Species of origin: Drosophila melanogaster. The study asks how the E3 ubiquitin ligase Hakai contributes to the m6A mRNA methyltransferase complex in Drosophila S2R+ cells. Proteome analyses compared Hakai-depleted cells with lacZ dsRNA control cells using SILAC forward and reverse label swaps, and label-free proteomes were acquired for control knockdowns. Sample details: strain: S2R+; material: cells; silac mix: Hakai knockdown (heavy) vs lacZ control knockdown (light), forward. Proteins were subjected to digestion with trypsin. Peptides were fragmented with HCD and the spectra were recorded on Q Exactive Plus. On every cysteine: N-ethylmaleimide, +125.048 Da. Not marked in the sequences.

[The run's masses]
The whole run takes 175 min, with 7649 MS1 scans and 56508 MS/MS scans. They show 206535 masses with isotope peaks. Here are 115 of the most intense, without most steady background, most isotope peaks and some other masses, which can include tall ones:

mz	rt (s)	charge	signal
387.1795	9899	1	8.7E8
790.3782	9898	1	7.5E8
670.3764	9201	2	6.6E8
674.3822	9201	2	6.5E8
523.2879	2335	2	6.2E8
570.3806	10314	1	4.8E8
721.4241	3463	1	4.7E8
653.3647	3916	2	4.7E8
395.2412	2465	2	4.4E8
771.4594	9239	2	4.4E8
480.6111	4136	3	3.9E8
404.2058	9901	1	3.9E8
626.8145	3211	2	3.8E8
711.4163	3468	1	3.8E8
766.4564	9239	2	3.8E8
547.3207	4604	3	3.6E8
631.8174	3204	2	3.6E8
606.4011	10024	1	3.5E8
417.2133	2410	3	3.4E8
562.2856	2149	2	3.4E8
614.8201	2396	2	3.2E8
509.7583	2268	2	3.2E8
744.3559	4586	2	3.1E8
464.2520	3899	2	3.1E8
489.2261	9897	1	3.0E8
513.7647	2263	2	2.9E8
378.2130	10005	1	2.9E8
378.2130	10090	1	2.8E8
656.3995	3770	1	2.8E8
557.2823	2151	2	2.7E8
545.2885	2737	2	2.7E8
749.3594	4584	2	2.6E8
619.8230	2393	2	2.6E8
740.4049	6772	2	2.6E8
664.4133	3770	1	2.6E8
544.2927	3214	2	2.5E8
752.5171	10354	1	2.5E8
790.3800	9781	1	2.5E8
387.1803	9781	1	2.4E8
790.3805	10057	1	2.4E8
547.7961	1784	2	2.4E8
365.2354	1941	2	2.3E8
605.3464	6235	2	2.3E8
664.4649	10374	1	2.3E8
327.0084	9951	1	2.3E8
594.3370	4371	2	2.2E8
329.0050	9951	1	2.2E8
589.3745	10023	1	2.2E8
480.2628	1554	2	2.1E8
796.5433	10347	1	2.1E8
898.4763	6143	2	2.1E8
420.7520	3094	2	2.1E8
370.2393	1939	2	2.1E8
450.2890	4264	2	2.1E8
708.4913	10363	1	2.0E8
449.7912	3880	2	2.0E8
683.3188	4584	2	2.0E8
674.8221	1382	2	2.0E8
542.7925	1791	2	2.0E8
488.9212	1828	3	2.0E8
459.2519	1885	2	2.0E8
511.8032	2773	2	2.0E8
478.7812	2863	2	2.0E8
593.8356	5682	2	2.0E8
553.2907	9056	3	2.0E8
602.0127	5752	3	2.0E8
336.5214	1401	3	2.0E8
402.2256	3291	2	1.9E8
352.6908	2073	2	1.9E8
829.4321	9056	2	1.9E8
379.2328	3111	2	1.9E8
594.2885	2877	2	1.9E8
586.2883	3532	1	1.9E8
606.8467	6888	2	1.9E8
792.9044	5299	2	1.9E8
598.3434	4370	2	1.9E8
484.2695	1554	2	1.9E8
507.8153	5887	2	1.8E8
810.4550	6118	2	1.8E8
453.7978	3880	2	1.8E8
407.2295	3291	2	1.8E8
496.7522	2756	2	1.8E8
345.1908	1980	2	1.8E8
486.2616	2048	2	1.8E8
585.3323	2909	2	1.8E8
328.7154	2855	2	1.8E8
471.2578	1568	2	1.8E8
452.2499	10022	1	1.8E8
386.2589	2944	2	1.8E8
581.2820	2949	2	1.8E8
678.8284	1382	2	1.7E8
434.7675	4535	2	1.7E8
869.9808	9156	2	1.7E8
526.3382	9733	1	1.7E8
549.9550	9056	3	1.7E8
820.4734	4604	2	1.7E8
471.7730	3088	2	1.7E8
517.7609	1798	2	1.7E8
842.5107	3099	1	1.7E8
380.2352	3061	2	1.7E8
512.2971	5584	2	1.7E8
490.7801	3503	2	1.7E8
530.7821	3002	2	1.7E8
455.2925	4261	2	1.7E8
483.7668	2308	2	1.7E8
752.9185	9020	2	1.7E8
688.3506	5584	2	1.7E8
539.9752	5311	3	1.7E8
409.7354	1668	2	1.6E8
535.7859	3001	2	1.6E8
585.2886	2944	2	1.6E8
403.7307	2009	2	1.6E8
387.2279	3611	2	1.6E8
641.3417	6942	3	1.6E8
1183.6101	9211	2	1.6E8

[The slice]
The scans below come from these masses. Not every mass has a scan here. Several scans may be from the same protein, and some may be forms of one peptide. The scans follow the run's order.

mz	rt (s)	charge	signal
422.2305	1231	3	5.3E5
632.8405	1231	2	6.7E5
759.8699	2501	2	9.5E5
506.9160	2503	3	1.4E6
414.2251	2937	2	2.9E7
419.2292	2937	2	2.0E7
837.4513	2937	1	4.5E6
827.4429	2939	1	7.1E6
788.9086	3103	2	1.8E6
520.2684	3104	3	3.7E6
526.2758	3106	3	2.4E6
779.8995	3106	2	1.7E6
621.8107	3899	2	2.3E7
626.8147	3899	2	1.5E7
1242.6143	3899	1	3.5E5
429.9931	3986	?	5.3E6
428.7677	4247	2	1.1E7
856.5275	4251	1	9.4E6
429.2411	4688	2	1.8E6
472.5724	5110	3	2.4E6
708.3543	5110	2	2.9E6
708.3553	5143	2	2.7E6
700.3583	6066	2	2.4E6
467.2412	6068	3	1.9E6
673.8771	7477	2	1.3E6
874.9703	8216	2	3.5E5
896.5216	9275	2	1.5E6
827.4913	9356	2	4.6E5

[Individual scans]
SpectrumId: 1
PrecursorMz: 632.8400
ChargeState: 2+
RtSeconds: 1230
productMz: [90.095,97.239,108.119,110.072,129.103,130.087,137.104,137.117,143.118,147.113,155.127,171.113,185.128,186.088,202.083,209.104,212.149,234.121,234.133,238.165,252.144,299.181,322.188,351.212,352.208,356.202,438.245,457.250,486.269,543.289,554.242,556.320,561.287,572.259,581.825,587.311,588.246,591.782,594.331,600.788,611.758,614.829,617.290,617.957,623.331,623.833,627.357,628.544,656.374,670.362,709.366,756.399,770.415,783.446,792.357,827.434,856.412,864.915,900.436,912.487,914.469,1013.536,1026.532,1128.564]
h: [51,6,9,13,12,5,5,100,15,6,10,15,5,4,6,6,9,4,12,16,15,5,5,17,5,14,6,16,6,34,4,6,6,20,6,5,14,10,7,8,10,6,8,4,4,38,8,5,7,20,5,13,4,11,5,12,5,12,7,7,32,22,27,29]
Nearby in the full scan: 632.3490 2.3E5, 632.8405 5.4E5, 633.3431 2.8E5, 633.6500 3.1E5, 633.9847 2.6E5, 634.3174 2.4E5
Rank 1: K(+8)DVSAEAVTGSGK(+8) [confident, 99%]
Matched peaks: 137.117 is y1-H2O, 155.127 is y1, 202.083 is internal-GSG, 212.149 is y2, 234.133 is b2-H2O, 252.144 is b2, 299.181 is y3, 351.212 is b3, 356.202 is y4, 438.245 is b4, 457.250 is y5, 556.320 is y6, 623.833 is precursor-H2O²⁺, 627.357 is y7, 709.366 is b7, 756.399 is y8, 827.434 is y9, 914.469 is y10, 1013.536 is y11, 1128.564 is y12

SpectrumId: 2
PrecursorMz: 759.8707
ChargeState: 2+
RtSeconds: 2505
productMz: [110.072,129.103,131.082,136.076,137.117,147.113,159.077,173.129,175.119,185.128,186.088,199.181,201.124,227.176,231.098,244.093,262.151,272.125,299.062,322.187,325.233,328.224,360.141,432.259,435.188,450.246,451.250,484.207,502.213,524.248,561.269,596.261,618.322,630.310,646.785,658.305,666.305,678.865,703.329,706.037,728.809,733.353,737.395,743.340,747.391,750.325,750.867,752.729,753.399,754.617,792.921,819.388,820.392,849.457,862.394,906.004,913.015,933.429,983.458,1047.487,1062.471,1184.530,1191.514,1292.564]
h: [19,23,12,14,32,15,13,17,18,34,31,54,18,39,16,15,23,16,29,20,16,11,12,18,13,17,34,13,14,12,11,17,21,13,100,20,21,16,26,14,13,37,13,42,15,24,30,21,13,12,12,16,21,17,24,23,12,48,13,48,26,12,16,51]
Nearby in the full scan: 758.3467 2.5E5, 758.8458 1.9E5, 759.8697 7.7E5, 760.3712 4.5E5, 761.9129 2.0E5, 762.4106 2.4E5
Rank 1: LLTEEAEDADREK [confident, 99%]
Matched peaks: 129.103 is y1-H2O, 147.113 is y1, 199.181 is a2, 227.176 is b2, 328.224 is b3, 360.141 is internal-TEE, 432.259 is y3, 596.261 is y10²⁺, 618.322 is y5, 646.785 is y11²⁺, 703.329 is y12²⁺, 733.353 is y6, 750.867 is precursor-H2O²⁺, 862.394 is y7, 933.429 is y8, 1062.471 is y9, 1191.514 is y10, 1292.564 is y11

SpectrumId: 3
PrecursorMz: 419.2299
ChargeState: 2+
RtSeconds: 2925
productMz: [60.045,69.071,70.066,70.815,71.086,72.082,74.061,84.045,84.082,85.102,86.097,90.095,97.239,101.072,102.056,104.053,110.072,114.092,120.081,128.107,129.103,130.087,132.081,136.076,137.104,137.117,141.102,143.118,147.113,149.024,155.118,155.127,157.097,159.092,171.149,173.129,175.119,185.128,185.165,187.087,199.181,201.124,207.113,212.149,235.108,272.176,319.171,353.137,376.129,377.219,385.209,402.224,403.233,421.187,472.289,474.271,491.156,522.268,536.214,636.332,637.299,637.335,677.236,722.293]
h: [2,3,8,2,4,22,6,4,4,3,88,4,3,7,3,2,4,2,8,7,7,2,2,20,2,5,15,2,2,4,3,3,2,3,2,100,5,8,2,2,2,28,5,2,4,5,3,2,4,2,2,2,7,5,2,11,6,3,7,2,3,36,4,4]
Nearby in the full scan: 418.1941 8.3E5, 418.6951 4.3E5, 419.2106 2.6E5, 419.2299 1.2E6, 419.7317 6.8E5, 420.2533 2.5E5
Rank 1: TVYAFAR(+10) [fairly confident, 90%]
Matched peaks: 72.082 is V immonium, 74.061 is a1, 120.081 is F immonium, 136.076 is Y immonium, 173.129 is a2, 185.128 is y1, 201.124 is b2, 207.113 is internal-YA-CO, 235.108 is internal-YA, 319.171 is y5²⁺, 403.233 is y3, 474.271 is y4, 637.335 is y5

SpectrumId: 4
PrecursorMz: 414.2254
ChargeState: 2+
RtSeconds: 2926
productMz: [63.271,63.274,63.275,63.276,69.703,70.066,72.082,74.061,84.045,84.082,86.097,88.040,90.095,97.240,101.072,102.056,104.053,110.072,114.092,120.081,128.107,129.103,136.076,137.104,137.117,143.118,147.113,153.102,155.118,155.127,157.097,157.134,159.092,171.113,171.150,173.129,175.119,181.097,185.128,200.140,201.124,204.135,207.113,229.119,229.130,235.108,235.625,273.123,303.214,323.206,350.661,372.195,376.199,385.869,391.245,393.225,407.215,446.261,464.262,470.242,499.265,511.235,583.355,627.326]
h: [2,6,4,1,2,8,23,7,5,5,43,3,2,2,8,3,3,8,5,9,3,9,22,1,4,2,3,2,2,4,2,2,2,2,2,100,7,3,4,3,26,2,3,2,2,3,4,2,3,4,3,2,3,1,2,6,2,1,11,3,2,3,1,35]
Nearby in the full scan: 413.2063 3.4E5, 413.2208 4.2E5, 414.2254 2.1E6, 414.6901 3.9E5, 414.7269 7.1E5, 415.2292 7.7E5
Compared with scan 3, this peptide measures about 10.01 Da lighter. Shared peaks include scan 3's b2. Shifted by that mass: scan 3's y1 to 175.119, y3 to 393.225, y4 to 464.262, y5 to 627.326.
Rank 1: TVYAFAR [fairly confident, 90%]
Matched peaks: 72.082 is V immonium, 74.061 is a1, 120.081 is F immonium, 136.076 is Y immonium, 173.129 is a2, 175.119 is y1, 201.124 is b2, 207.113 is internal-YA-CO, 229.130 is y2-NH3, 235.108 is internal-YA, 376.199 is y3-NH3, 393.225 is y3, 464.262 is y4, 627.326 is y5

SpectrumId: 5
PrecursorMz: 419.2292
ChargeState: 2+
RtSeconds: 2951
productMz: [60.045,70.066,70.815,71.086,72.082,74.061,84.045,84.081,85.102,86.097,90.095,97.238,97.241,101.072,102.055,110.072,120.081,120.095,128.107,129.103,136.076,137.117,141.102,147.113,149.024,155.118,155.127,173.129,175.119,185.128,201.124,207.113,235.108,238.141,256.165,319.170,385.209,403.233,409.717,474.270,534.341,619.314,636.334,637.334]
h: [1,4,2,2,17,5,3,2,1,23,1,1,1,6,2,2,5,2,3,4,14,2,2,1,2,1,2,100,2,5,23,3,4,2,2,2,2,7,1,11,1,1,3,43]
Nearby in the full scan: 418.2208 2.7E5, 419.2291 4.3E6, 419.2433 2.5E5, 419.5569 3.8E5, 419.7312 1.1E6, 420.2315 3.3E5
Same precursor as scan 3 and at about the same time. Shared peaks include that scan's b2, y1, y3, y4, y5 and y5²⁺.
Rank 1: TVYAFAR(+10) [confident, 99%]
Matched peaks: 72.082 is V immonium, 74.061 is a1, 120.081 is F immonium, 136.076 is Y immonium, 173.129 is a2, 185.128 is y1, 201.124 is b2, 207.113 is internal-YA-CO, 235.108 is internal-YA, 256.165 is y2, 319.170 is y5²⁺, 403.233 is y3, 474.270 is y4, 637.334 is y5

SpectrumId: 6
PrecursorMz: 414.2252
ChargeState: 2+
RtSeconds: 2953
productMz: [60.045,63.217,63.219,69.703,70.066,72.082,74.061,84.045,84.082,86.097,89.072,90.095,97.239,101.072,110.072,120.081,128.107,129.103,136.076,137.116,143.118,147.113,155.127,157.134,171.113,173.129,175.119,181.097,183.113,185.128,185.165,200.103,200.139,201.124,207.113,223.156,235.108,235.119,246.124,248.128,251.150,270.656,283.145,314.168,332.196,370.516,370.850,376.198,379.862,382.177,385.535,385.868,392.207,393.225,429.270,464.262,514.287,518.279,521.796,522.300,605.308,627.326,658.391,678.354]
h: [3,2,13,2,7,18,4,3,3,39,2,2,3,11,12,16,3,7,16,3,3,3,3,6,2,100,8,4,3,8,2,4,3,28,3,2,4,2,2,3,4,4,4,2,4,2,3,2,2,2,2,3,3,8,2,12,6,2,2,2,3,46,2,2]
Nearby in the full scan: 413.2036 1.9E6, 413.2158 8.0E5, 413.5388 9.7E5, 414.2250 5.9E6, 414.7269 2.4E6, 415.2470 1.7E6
The same precursor as scan 4 and at about the same time. The peaks in common include that scan's b2, y1, y3, y4 and y5.
Rank 1: TVYAFAR [fairly confident, 85%]
Matched peaks: 72.082 is V immonium, 74.061 is a1, 120.081 is F immonium, 136.076 is Y immonium, 173.129 is a2, 175.119 is y1, 183.113 is b2-H2O, 201.124 is b2, 207.113 is internal-YA-CO, 235.108 is internal-YA, 314.168 is y5²⁺, 376.198 is y3-NH3, 382.177 is internal-YAF, 393.225 is y3, 464.262 is y4, 627.326 is y5

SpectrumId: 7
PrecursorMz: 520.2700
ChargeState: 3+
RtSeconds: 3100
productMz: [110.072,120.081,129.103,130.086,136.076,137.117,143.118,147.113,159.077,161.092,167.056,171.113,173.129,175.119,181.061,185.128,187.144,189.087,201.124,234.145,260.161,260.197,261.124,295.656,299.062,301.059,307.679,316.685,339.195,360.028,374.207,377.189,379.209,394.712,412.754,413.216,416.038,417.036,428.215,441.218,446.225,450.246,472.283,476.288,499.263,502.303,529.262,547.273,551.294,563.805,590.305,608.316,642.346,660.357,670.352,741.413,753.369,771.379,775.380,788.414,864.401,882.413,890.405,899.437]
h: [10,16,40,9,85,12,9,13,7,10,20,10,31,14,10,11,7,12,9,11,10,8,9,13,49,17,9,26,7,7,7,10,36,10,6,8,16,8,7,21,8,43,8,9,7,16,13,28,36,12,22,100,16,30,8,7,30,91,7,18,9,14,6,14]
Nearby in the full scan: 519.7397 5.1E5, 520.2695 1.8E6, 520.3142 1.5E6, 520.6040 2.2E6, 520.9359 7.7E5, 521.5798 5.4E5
Rank 1: TSKETIQYGTAGFR [confident, 99%]
Matched peaks: 120.081 is F immonium, 136.076 is Y immonium, 159.077 is internal-GT, 161.092 is a2, 175.119 is y1, 189.087 is b2, 295.656 is y6-H2O²⁺, 377.189 is y7-H2O²⁺, 379.209 is y3, 394.712 is b7²⁺, 428.215 is b4-H2O, 441.218 is y8-H2O²⁺, 446.225 is b4, 450.246 is y4, 529.262 is b5-H2O, 547.273 is b5, 551.294 is y5, 590.305 is y6-H2O, 608.316 is y6, 642.346 is b6-H2O, 660.357 is b6, 753.369 is y7-H2O, 771.379 is y7, 788.414 is b7, 882.413 is y8-NH3, 899.437 is y8

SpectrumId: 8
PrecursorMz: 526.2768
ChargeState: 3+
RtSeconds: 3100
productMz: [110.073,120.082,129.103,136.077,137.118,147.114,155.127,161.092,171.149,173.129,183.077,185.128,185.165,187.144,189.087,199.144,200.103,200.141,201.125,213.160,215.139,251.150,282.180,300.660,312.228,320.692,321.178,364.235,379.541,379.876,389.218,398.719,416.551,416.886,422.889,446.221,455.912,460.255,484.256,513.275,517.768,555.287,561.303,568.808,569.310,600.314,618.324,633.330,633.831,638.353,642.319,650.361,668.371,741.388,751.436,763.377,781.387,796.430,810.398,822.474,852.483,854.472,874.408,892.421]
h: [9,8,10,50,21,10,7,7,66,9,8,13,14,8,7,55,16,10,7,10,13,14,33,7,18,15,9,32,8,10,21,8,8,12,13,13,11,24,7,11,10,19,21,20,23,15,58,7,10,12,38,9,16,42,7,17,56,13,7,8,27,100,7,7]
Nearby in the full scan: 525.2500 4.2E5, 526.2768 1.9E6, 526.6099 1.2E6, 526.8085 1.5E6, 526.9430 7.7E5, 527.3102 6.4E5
Rank 1: TSK(+8)ETIQYGTAGFR(+10) [confident, 99%]
Matched peaks: 120.082 is F immonium, 136.077 is Y immonium, 161.092 is a2, 185.128 is y1, 189.087 is b2, 300.660 is y6-H2O²⁺, 389.218 is y3, 398.719 is b7²⁺, 446.221 is y8-H2O²⁺, 460.255 is y4, 555.287 is b5, 561.303 is y5, 600.314 is y6-H2O, 618.324 is y6, 650.361 is b6-H2O, 668.371 is b6, 763.377 is y7-H2O, 781.387 is y7, 796.430 is b7, 892.421 is y8-NH3

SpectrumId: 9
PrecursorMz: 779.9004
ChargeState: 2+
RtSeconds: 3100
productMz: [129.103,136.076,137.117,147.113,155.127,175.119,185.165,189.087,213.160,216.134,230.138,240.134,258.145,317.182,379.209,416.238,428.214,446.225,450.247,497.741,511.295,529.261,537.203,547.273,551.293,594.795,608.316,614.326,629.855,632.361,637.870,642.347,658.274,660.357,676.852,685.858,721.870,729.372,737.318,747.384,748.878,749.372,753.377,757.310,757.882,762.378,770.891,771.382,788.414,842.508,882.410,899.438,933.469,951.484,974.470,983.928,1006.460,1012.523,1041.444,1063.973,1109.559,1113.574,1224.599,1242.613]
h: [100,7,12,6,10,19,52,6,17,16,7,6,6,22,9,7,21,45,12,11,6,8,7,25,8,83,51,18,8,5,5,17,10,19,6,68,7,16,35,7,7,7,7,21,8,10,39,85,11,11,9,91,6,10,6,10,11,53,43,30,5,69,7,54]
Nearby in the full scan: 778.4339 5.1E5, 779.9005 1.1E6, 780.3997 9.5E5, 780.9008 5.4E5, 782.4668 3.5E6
Same neutral mass as scan 7, in a different charge state and at about the same time. Recurring here: that scan's b7, y1, y3, y4, y5, y6, y7 and y8.
Rank 1: TSKETIQYGTAGFR [confident, 99%]
Matched peaks: 136.076 is Y immonium, 175.119 is y1, 189.087 is b2, 216.134 is internal-SK, 240.134 is internal-KE-H2O, 258.145 is internal-KE, 317.182 is b3, 379.209 is y3, 428.214 is b4-H2O, 446.225 is b4, 450.247 is y4, 529.261 is b5-H2O, 547.273 is b5, 551.293 is y5, 608.316 is y6, 632.361 is a6, 642.347 is b6-H2O, 660.357 is b6, 676.852 is y12-H2O²⁺, 685.858 is y12²⁺, 729.372 is y13²⁺, 770.891 is precursor-H2O²⁺, 771.382 is y7, 788.414 is b7, 882.410 is y8-NH3, 899.438 is y8, 933.469 is b8-H2O, 951.484 is b8, 1012.523 is y9, 1109.559 is b10, 1113.574 is y10, 1224.599 is y11-H2O, 1242.613 is y11

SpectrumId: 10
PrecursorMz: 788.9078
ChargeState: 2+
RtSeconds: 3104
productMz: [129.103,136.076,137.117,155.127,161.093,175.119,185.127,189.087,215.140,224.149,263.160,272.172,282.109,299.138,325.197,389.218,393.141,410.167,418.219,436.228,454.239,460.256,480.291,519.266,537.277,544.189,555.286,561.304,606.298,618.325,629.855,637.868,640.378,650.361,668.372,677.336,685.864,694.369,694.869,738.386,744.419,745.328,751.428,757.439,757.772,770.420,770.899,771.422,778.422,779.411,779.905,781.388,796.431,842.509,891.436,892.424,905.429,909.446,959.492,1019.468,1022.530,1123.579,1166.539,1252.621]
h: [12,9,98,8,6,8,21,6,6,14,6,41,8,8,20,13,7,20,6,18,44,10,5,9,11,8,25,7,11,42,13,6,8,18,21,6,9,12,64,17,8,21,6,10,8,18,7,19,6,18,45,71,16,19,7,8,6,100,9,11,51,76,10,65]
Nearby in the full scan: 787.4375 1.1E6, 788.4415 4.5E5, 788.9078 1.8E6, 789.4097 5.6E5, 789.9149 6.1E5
Same neutral mass as scan 8, in a different charge state and at about the same time. The peaks in common include scan 8's b6, b7, y1, y3, y4, y5, y6 and y7.
Rank 1: TSK(+8)ETIQYGTAGFR(+10) [confident, 99%]
Matched peaks: 136.076 is Y immonium, 161.093 is a2, 185.127 is y1, 189.087 is b2, 215.140 is internal-TI, 224.149 is internal-SK(+8), 325.197 is b3, 389.218 is y3, 436.228 is b4-H2O, 454.239 is b4, 460.256 is y4, 480.291 is internal-K(+8)ETI, 537.277 is b5-H2O, 555.286 is b5, 561.304 is y5, 618.325 is y6, 640.378 is a6, 650.361 is b6-H2O, 668.372 is b6, 685.864 is y12-H2O²⁺, 694.869 is y12²⁺, 738.386 is y13²⁺, 778.422 is b7-H2O, 779.411 is b7-NH3, 779.905 is precursor-H2O²⁺, 781.388 is y7, 796.431 is b7, 891.436 is y8-H2O, 892.424 is y8-NH3, 909.446 is y8, 959.492 is b8, 1022.530 is y9, 1123.579 is y10, 1252.621 is y11

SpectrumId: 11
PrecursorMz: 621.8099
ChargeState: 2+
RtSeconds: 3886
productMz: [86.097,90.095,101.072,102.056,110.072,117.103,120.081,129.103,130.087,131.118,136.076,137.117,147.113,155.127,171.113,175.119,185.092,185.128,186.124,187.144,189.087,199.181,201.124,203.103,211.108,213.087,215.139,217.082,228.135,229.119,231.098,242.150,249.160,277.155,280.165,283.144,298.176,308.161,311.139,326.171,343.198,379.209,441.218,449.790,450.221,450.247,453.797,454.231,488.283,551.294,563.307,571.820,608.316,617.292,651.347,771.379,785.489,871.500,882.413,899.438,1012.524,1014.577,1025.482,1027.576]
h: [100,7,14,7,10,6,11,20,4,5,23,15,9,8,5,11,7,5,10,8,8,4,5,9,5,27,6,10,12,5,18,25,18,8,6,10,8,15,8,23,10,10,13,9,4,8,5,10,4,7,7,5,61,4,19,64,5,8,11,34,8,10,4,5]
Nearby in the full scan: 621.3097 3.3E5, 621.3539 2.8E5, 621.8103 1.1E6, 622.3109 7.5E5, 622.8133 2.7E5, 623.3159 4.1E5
Compared with scan 9, the neutral mass is about 316.18 Da lighter. The peaks in common include scan 9's y1, y3, y4, y5, y6, y7, y8 and y9. Shifted by that mass: that scan's b5 to 231.098 (b2 here).
Rank 1: ETIQYGTAGFR [confident, 99%]
Matched peaks: 86.097 is L/I immonium, 101.072 is Q immonium, 102.056 is a1, 120.081 is F immonium, 136.076 is Y immonium, 175.119 is y1, 187.144 is internal-TI-CO, 203.103 is a2, 213.087 is b2-H2O, 215.139 is internal-TI, 231.098 is b2, 242.150 is internal-IQ, 326.171 is b3-H2O, 343.198 is internal-TIQ, 379.209 is y3, 441.218 is y8-H2O²⁺, 450.221 is y8²⁺, 450.247 is y4, 454.231 is b4-H2O, 551.294 is y5, 608.316 is y6, 617.292 is b5-H2O, 771.379 is y7, 882.413 is y8-NH3, 899.438 is y8, 1012.524 is y9

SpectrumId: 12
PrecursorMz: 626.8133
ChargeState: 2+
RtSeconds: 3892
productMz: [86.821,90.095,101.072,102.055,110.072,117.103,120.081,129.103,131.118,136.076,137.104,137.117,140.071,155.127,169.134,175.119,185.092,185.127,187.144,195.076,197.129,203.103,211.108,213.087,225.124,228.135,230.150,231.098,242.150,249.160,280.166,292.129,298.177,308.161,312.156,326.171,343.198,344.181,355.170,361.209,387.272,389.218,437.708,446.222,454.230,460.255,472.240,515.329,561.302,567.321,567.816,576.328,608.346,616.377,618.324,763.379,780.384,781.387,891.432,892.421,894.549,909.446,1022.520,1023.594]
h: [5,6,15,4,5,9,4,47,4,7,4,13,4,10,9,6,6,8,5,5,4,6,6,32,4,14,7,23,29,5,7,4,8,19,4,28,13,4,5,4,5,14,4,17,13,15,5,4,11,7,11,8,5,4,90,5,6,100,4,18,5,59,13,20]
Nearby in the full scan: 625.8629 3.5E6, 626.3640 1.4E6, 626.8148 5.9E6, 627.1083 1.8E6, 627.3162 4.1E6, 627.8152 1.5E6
Compared with scan 11, this peptide measures about 10.01 Da heavier. The peaks in common include scan 11's b2. Shifted by that mass: scan 11's y1 to 185.127, y3 to 389.218, y4 to 460.255, y5 to 561.302, y6 to 618.324.
Rank 1: ETIQYGTAGFR(+10) [confident, 98%]
Matched peaks: 101.072 is Q immonium, 102.055 is a1, 120.081 is F immonium, 136.076 is Y immonium, 185.127 is y1, 203.103 is a2, 213.087 is b2-H2O, 231.098 is b2, 242.150 is internal-IQ, 292.129 is internal-QY, 326.171 is b3-H2O, 343.198 is internal-TIQ, 344.181 is b3, 389.218 is y3, 446.222 is y8-H2O²⁺, 454.230 is b4-H2O, 460.255 is y4, 472.240 is b4, 561.302 is y5, 618.324 is y6, 763.379 is y7-H2O, 781.387 is y7, 891.432 is y8-H2O, 892.421 is y8-NH3, 909.446 is y8

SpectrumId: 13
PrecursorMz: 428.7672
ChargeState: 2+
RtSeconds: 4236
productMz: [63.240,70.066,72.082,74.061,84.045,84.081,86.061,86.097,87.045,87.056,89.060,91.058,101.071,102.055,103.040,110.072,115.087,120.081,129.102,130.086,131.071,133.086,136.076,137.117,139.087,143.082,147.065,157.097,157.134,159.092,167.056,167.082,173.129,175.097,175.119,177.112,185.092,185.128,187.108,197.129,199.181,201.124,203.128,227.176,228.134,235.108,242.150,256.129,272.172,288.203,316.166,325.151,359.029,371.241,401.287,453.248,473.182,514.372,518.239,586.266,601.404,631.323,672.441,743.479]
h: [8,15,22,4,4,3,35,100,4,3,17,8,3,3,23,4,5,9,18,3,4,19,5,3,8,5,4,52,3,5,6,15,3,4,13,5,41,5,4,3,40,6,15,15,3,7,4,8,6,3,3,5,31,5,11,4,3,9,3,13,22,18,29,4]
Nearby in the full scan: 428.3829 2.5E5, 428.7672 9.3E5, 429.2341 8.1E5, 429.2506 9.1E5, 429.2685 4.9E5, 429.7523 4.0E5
Rank 1: SPAVTLIR [fairly confident, 95%]
Matched peaks: 70.066 is P immonium, 72.082 is V immonium, 74.061 is T immonium, 86.097 is L/I immonium, 157.097 is a2, 167.082 is b2-H2O, 173.129 is internal-VT-CO, 175.119 is y1, 185.092 is b2, 199.181 is internal-LI-CO, 201.124 is internal-VT, 227.176 is internal-LI, 228.134 is a3, 256.129 is b3, 288.203 is y2, 401.287 is y3, 601.404 is y5, 672.441 is y6

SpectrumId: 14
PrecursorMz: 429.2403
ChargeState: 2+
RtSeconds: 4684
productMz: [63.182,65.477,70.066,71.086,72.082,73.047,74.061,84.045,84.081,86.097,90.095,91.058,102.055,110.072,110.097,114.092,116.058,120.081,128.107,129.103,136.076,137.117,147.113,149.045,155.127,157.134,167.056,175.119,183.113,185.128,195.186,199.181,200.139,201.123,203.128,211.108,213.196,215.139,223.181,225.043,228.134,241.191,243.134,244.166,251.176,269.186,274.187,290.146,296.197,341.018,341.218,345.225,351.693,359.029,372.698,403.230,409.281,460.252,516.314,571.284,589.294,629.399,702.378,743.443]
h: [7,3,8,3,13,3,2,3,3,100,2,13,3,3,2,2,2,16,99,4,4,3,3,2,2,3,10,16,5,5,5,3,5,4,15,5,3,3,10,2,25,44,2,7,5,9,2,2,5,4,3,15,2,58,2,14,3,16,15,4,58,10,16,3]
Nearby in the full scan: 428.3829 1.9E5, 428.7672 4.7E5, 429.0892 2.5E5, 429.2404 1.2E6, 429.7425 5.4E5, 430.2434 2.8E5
Rank 1: no peptide assigned
Part of the spectrum fits: LNILIDR/2 at m/z 428.77, with 175.119 is y1, 228.134 is b2, 290.146 is y2, 341.218 is b3, 403.230 is y3, 516.314 is y4, 629.399 is y5, 743.443 is y6

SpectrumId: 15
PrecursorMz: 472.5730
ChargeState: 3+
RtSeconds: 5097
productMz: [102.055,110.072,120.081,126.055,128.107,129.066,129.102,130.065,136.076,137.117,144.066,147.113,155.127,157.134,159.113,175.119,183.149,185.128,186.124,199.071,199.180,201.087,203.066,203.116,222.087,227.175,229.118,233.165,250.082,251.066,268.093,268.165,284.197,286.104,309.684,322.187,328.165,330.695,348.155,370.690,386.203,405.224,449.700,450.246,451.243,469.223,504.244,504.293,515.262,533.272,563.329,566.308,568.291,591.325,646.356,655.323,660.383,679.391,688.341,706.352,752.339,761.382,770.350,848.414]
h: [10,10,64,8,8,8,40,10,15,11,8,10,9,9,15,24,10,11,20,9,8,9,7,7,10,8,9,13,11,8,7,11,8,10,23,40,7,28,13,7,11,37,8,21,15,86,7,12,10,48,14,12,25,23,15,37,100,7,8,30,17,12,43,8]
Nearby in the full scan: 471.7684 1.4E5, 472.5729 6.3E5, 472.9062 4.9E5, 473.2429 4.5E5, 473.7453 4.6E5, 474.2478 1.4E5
Rank 1: GKAEFLDSVM(ox)FR [confident, 99%]
Matched peaks: 102.055 is E immonium, 120.081 is b3-H2O²⁺, 175.119 is y1, 186.124 is b2, 201.087 is internal-AE, 203.066 is internal-DS, 229.118 is internal-LD, 322.187 is y2, 328.165 is y5²⁺, 348.155 is internal-AEF, 386.203 is b4, 405.224 is y3-CH4SO, 469.223 is y3, 504.293 is y4-CH4SO, 515.262 is b5-H2O, 533.272 is b5, 568.291 is y4, 591.325 is y5-CH4SO, 646.356 is b6, 655.323 is y5, 706.352 is y6-CH4SO, 752.339 is y6-H2O, 761.382 is b7, 770.350 is y6, 848.414 is b8

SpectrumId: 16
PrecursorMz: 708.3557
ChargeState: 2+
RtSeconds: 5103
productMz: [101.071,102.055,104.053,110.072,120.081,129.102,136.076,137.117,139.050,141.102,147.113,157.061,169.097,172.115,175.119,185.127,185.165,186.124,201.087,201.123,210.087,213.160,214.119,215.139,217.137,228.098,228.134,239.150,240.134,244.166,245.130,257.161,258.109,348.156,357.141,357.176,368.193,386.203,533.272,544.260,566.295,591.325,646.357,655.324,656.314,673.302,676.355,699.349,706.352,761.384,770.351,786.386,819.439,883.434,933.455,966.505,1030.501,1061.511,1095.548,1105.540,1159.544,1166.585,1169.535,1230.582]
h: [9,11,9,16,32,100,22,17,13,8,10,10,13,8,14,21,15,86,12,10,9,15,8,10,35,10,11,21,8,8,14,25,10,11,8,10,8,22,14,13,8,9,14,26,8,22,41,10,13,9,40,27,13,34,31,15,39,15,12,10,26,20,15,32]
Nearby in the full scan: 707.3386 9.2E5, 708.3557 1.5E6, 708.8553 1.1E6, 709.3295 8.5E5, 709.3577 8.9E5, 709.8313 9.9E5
Same neutral mass as scan 15, at another charge and at about the same time. Shared peaks include scan 15's b2, b4, b5, b6, b7, y1, y5 and y6.
Rank 1: GKAEFLDSVM(ox)FR [confident, 99%]
Matched peaks: 102.055 is E immonium, 104.053 is M immonium, 120.081 is F immonium, 169.097 is b2-NH3, 175.119 is y1, 186.124 is b2, 201.087 is internal-AE, 239.150 is b3-H2O, 240.134 is b3-NH3, 257.161 is b3, 348.156 is internal-AEF, 368.193 is b4-H2O, 386.203 is b4, 533.272 is b5, 591.325 is y5-CH4SO, 646.357 is b6, 655.324 is y5, 676.355 is precursor-CH4SO²⁺, 699.349 is precursor-H2O²⁺, 706.352 is y6-CH4SO, 761.384 is b7, 770.351 is y6, 819.439 is y7-CH4SO, 883.434 is y7, 966.505 is y8-CH4SO, 1030.501 is y8, 1095.548 is y9-CH4SO, 1159.544 is y9, 1166.585 is y10-CH4SO, 1230.582 is y10

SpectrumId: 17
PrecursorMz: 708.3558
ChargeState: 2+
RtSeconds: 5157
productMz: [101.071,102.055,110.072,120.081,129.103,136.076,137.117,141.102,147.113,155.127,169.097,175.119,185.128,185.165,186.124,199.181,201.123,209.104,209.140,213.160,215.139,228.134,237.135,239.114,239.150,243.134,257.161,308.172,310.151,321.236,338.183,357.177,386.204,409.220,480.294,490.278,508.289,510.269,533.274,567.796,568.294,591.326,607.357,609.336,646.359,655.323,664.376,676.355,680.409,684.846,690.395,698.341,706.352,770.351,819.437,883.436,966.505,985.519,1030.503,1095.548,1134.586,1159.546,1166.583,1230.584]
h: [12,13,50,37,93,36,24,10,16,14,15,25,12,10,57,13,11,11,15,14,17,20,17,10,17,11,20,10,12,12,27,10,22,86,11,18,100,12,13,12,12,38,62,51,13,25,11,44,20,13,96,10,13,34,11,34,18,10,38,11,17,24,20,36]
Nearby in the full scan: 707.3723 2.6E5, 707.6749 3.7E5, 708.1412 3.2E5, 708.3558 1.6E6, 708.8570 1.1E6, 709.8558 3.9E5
Same neutral mass as scan 15, at another charge. The peaks in common include that scan's b2, b4, b5, b6, y1, y4, y5 and y6.
Rank 1: GKAEFLDSVM(ox)FR [confident, 99%]
Matched peaks: 102.055 is E immonium, 120.081 is F immonium, 169.097 is b2-NH3, 175.119 is y1, 186.124 is b2, 239.150 is b3-H2O, 257.161 is b3, 386.204 is b4, 533.274 is b5, 568.294 is y4, 591.326 is y5-CH4SO, 646.359 is b6, 655.323 is y5, 676.355 is precursor-CH4SO²⁺, 706.352 is y6-CH4SO, 770.351 is y6, 819.437 is y7-CH4SO, 883.436 is y7, 966.505 is y8-CH4SO, 1030.503 is y8, 1095.548 is y9-CH4SO, 1159.546 is y9, 1166.583 is y10-CH4SO, 1230.584 is y10

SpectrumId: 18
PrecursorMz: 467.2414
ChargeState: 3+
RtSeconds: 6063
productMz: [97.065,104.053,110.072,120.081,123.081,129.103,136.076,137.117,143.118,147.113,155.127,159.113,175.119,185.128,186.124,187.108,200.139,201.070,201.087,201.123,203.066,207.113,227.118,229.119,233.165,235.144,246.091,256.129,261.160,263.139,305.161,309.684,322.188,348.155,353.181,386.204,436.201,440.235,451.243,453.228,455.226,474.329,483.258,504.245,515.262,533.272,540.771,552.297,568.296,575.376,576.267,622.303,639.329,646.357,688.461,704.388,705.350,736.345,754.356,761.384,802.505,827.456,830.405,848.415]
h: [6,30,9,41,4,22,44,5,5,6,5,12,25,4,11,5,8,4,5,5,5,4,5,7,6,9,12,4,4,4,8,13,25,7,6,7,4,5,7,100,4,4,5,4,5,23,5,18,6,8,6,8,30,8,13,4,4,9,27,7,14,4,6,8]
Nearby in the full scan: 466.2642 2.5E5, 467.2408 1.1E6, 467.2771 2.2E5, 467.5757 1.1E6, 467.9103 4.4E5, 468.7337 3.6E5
Relative to scan 16, this peptide measures about 15.99 Da lighter. Recurring here: scan 16's b2, b4, b5, b6, b7 and y1. Shifted by that mass: that scan's y5 to 639.329, y6 to 754.356.
Rank 1: GKAEFLDSVMFR [confident, 99%]
Matched peaks: 104.053 is M immonium, 120.081 is b3-H2O²⁺, 159.113 is internal-SV-CO, 175.119 is y1, 186.124 is b2, 187.108 is internal-SV, 200.139 is internal-KA, 201.087 is internal-AE, 201.123 is internal-LD-CO, 203.066 is internal-DS, 227.118 is y3²⁺, 229.119 is internal-LD, 233.165 is internal-FL-CO, 261.160 is internal-FL, 305.161 is y2-NH3, 322.188 is y2, 348.155 is internal-AEF, 386.204 is b4, 436.201 is y3-NH3, 453.228 is y3, 515.262 is b5-H2O, 533.272 is b5, 552.297 is y4, 622.303 is y5-NH3, 639.329 is y5, 646.357 is b6, 736.345 is y6-H2O, 754.356 is y6, 761.384 is b7, 830.405 is b8-H2O, 848.415 is b8

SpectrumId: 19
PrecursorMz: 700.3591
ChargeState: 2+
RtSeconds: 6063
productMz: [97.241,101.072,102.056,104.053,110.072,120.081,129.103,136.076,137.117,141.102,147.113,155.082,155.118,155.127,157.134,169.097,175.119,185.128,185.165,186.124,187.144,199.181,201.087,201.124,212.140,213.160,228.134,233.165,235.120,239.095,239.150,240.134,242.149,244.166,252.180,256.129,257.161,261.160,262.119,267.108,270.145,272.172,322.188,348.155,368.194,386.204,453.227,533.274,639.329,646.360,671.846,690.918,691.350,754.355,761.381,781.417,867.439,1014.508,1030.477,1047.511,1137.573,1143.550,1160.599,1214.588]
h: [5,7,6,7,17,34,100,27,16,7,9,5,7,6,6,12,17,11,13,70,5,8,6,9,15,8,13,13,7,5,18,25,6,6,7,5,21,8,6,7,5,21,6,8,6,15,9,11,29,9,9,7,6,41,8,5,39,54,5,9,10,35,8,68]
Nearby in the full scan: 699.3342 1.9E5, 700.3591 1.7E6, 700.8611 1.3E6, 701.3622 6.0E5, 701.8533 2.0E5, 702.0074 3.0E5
Same neutral mass as scan 18, in a different charge state and at about the same time. Shared peaks include that scan's b5, b6, b7, y1, y2, y3, y5 and y6.
Rank 1: GKAEFLDSVMFR [confident, 99%]
Matched peaks: 102.056 is E immonium, 104.053 is M immonium, 120.081 is F immonium, 169.097 is b2-NH3, 175.119 is y1, 186.124 is b2, 201.087 is internal-AE, 233.165 is internal-FL-CO, 239.150 is b3-H2O, 240.134 is b3-NH3, 257.161 is b3, 261.160 is internal-FL, 322.188 is y2, 348.155 is internal-AEF, 368.194 is b4-H2O, 386.204 is b4, 453.227 is y3, 533.274 is b5, 639.329 is y5, 646.360 is b6, 671.846 is y11²⁺, 691.350 is precursor-H2O²⁺, 754.355 is y6, 761.381 is b7, 867.439 is y7, 1014.508 is y8, 1143.550 is y9, 1214.588 is y10

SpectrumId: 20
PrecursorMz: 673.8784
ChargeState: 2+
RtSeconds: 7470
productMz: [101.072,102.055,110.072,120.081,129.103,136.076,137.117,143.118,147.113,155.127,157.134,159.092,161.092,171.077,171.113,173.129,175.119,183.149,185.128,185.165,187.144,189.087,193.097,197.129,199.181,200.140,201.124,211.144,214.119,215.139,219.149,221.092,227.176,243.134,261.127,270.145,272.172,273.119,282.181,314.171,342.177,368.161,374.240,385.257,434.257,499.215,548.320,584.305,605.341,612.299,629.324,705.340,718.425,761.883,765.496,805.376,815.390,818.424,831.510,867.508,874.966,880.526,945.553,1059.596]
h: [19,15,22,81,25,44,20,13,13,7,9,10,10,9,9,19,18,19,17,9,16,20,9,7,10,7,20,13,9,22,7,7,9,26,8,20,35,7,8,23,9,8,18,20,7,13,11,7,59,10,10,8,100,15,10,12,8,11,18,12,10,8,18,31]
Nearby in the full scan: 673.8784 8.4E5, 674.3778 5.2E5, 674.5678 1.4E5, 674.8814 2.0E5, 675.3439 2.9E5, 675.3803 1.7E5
Rank 1: TSVNNILGYLPR [confident, 99%]
Matched peaks: 136.076 is Y immonium, 143.118 is internal-LG-CO, 161.092 is a2, 171.077 is b2-H2O, 171.113 is internal-LG, 175.119 is y1, 183.149 is internal-LP-CO, 189.087 is b2, 193.097 is internal-GY-CO, 199.181 is internal-IL-CO, 211.144 is internal-LP, 214.119 is internal-VN, 221.092 is internal-GY, 227.176 is internal-IL, 270.145 is b3-H2O, 272.172 is y2, 342.177 is internal-NNI, 385.257 is y3, 499.215 is b5-NH3, 548.320 is y4, 605.341 is y5, 612.299 is b6-NH3, 629.324 is b6, 718.425 is y6, 831.510 is y7, 945.553 is y8, 1059.596 is y9

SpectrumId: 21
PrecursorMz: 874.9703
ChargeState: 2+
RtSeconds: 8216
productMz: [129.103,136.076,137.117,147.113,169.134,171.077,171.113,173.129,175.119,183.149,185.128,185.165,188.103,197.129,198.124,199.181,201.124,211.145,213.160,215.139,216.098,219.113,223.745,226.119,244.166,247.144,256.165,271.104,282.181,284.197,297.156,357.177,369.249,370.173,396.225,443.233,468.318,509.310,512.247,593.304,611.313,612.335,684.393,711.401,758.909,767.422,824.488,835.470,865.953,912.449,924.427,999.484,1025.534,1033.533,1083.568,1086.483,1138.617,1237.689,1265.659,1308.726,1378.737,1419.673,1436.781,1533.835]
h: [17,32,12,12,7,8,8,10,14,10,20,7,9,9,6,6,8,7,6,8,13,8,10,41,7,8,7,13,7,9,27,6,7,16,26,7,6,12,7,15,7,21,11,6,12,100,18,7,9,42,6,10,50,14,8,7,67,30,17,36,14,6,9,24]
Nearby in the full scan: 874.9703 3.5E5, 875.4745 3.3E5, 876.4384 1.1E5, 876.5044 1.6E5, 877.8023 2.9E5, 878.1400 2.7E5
Rank 1: NTPQAVLLCTDVLAR(+10) [confident, 99%]
Matched peaks: 171.113 is internal-AV, 185.128 is y1, 185.165 is internal-VL-CO, 188.103 is a2, 198.124 is internal-PQ-CO, 213.160 is internal-VL, 216.098 is b2, 226.119 is internal-PQ, 256.165 is y2, 284.197 is internal-AVL, 297.156 is internal-PQA, 369.249 is y3, 396.225 is internal-PQAV, 468.318 is y4, 509.310 is internal-PQAVL, 512.247 is b5, 593.304 is b6-H2O, 611.313 is b6, 684.393 is y6, 758.909 is y13-NH3²⁺, 767.422 is y13²⁺, 912.449 is y7, 1025.534 is y8, 1138.617 is y9, 1237.689 is y10, 1308.726 is y11, 1436.781 is y12, 1533.835 is y13

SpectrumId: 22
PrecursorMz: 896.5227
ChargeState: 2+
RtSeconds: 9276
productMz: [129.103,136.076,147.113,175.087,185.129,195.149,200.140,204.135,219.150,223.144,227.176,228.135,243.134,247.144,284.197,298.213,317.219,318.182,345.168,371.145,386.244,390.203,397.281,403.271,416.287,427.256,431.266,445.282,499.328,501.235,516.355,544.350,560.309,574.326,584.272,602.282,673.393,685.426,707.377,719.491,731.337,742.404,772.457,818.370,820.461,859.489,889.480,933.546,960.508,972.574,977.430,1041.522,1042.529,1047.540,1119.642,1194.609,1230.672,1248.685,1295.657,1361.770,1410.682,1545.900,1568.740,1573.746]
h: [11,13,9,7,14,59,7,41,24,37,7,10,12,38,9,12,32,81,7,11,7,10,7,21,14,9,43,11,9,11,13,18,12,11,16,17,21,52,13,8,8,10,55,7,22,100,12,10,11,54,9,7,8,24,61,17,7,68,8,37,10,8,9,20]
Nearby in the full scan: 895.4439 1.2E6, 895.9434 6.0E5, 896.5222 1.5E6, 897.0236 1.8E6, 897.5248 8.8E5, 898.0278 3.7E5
Rank 1: FVALLEFLSSPATVIGK [confident, 99%]
Matched peaks: 129.103 is y1-H2O, 147.113 is y1, 185.129 is internal-AL, 204.135 is y2, 219.150 is a2, 227.176 is internal-LL, 243.134 is internal-LE, 247.144 is b2, 284.197 is internal-VAL, 298.213 is internal-ALL, 317.219 is y3, 318.182 is b3, 390.203 is internal-LEF, 397.281 is internal-VALL, 403.271 is a4, 416.287 is y4, 427.256 is internal-ALLE, 431.266 is b4, 499.328 is y5-H2O, 516.355 is a5, 544.350 is b5, 673.393 is b6, 685.426 is y7, 772.457 is y8, 820.461 is b7, 859.489 is y9, 933.546 is b8, 972.574 is y10, 1119.642 is y11, 1230.672 is y12-H2O, 1248.685 is y12, 1361.770 is y13, 1545.900 is y15

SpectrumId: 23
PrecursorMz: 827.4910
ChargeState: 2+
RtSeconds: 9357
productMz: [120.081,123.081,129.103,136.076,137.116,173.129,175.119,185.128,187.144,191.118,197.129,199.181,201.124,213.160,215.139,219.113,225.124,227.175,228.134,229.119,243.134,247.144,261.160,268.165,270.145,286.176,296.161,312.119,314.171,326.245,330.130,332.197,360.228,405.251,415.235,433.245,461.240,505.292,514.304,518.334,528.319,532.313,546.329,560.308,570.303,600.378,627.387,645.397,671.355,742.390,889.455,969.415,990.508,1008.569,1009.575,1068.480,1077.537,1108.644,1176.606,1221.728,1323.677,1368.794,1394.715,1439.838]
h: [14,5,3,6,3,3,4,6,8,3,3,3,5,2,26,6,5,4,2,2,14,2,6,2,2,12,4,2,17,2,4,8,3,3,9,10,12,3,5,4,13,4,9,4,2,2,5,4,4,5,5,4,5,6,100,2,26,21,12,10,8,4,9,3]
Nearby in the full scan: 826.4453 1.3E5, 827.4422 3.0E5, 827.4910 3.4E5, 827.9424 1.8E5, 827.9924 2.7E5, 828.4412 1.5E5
Rank 1: TLAFLVPMLEILQR(+10) [fairly confident, 90%]
Matched peaks: 120.081 is F immonium, 185.128 is y1, 187.144 is a2, 191.118 is internal-AF-CO, 197.129 is b2-H2O, 199.181 is internal-IL-CO, 213.160 is internal-LV, 215.139 is b2, 219.113 is internal-AF, 225.124 is internal-LE-H2O, 227.175 is internal-IL, 243.134 is internal-LE, 261.160 is internal-FL, 268.165 is b3-H2O, 286.176 is b3, 296.161 is y2-NH3, 332.197 is internal-LAF, 360.228 is internal-FLV, 405.251 is a4, 415.235 is b4-H2O, 433.245 is b4, 505.292 is y8²⁺, 518.334 is a5, 528.319 is b5-H2O, 546.329 is b5, 627.387 is b6-H2O, 645.397 is b6, 1009.575 is y8, 1108.644 is y9, 1221.728 is y10, 1368.794 is y11, 1439.838 is y12

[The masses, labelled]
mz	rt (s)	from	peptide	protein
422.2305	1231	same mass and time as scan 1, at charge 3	K(+8)DVSAEAVTGSGK(+8)	CG9630
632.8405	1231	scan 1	K(+8)DVSAEAVTGSGK(+8)	CG9630
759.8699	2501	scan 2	LLTEEAEDADREK	CG9630
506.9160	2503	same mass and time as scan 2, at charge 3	LLTEEAEDADREK	CG9630
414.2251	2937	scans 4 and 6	TVYAFAR	nst
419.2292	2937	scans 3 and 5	TVYAFAR(+10)	nst
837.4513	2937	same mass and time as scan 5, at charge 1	TVYAFAR(+10)	nst
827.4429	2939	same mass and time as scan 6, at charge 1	TVYAFAR	nst
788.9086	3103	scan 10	TSK(+8)ETIQYGTAGFR(+10)	nst
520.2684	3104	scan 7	TSKETIQYGTAGFR	nst
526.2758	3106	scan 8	TSK(+8)ETIQYGTAGFR(+10)	nst
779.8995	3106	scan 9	TSKETIQYGTAGFR	nst
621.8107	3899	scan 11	ETIQYGTAGFR	nst
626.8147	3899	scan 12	ETIQYGTAGFR(+10)	nst
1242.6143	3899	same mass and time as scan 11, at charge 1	ETIQYGTAGFR	nst
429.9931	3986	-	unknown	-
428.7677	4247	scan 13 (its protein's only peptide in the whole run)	SPAVTLIR	HDC12945 (Q6IKB9) (rests on one peptide)
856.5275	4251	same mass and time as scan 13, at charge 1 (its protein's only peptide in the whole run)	SPAVTLIR	HDC12945 (Q6IKB9) (rests on one peptide)
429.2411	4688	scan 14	unknown	-
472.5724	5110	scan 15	GKAEFLDSVM(ox)FR	nst
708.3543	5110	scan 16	GKAEFLDSVM(ox)FR	nst
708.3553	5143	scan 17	GKAEFLDSVM(ox)FR	nst
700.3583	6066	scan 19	GKAEFLDSVMFR	nst
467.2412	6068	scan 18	GKAEFLDSVMFR	nst
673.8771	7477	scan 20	TSVNNILGYLPR	CG9630
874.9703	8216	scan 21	NTPQAVLLCTDVLAR(+10)	CG9630
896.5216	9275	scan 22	FVALLEFLSSPATVIGK	CG9630
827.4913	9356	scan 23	TLAFLVPMLEILQR(+10)	CG9630

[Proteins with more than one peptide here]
- Scans 1, 2, 20, 21, 22 and 23: 6 peptides of Probable ATP-dependent RNA helicase DDX55 homolog (CG9630, Q9VHU1). These scans cover residues 45-71, 185-196, 252-268, 315-329 and 393-405 of its 613 residues.
- Scans 3, 4, 5, 6, 7, 8, 9, 10, 11, 12, 15, 16, 17, 18 and 19: 4 peptides of Phosphoacetylglucosamine mutase (nst, Q9VTZ4). These scans cover residues 7-13 and 19-44 of its 549 residues.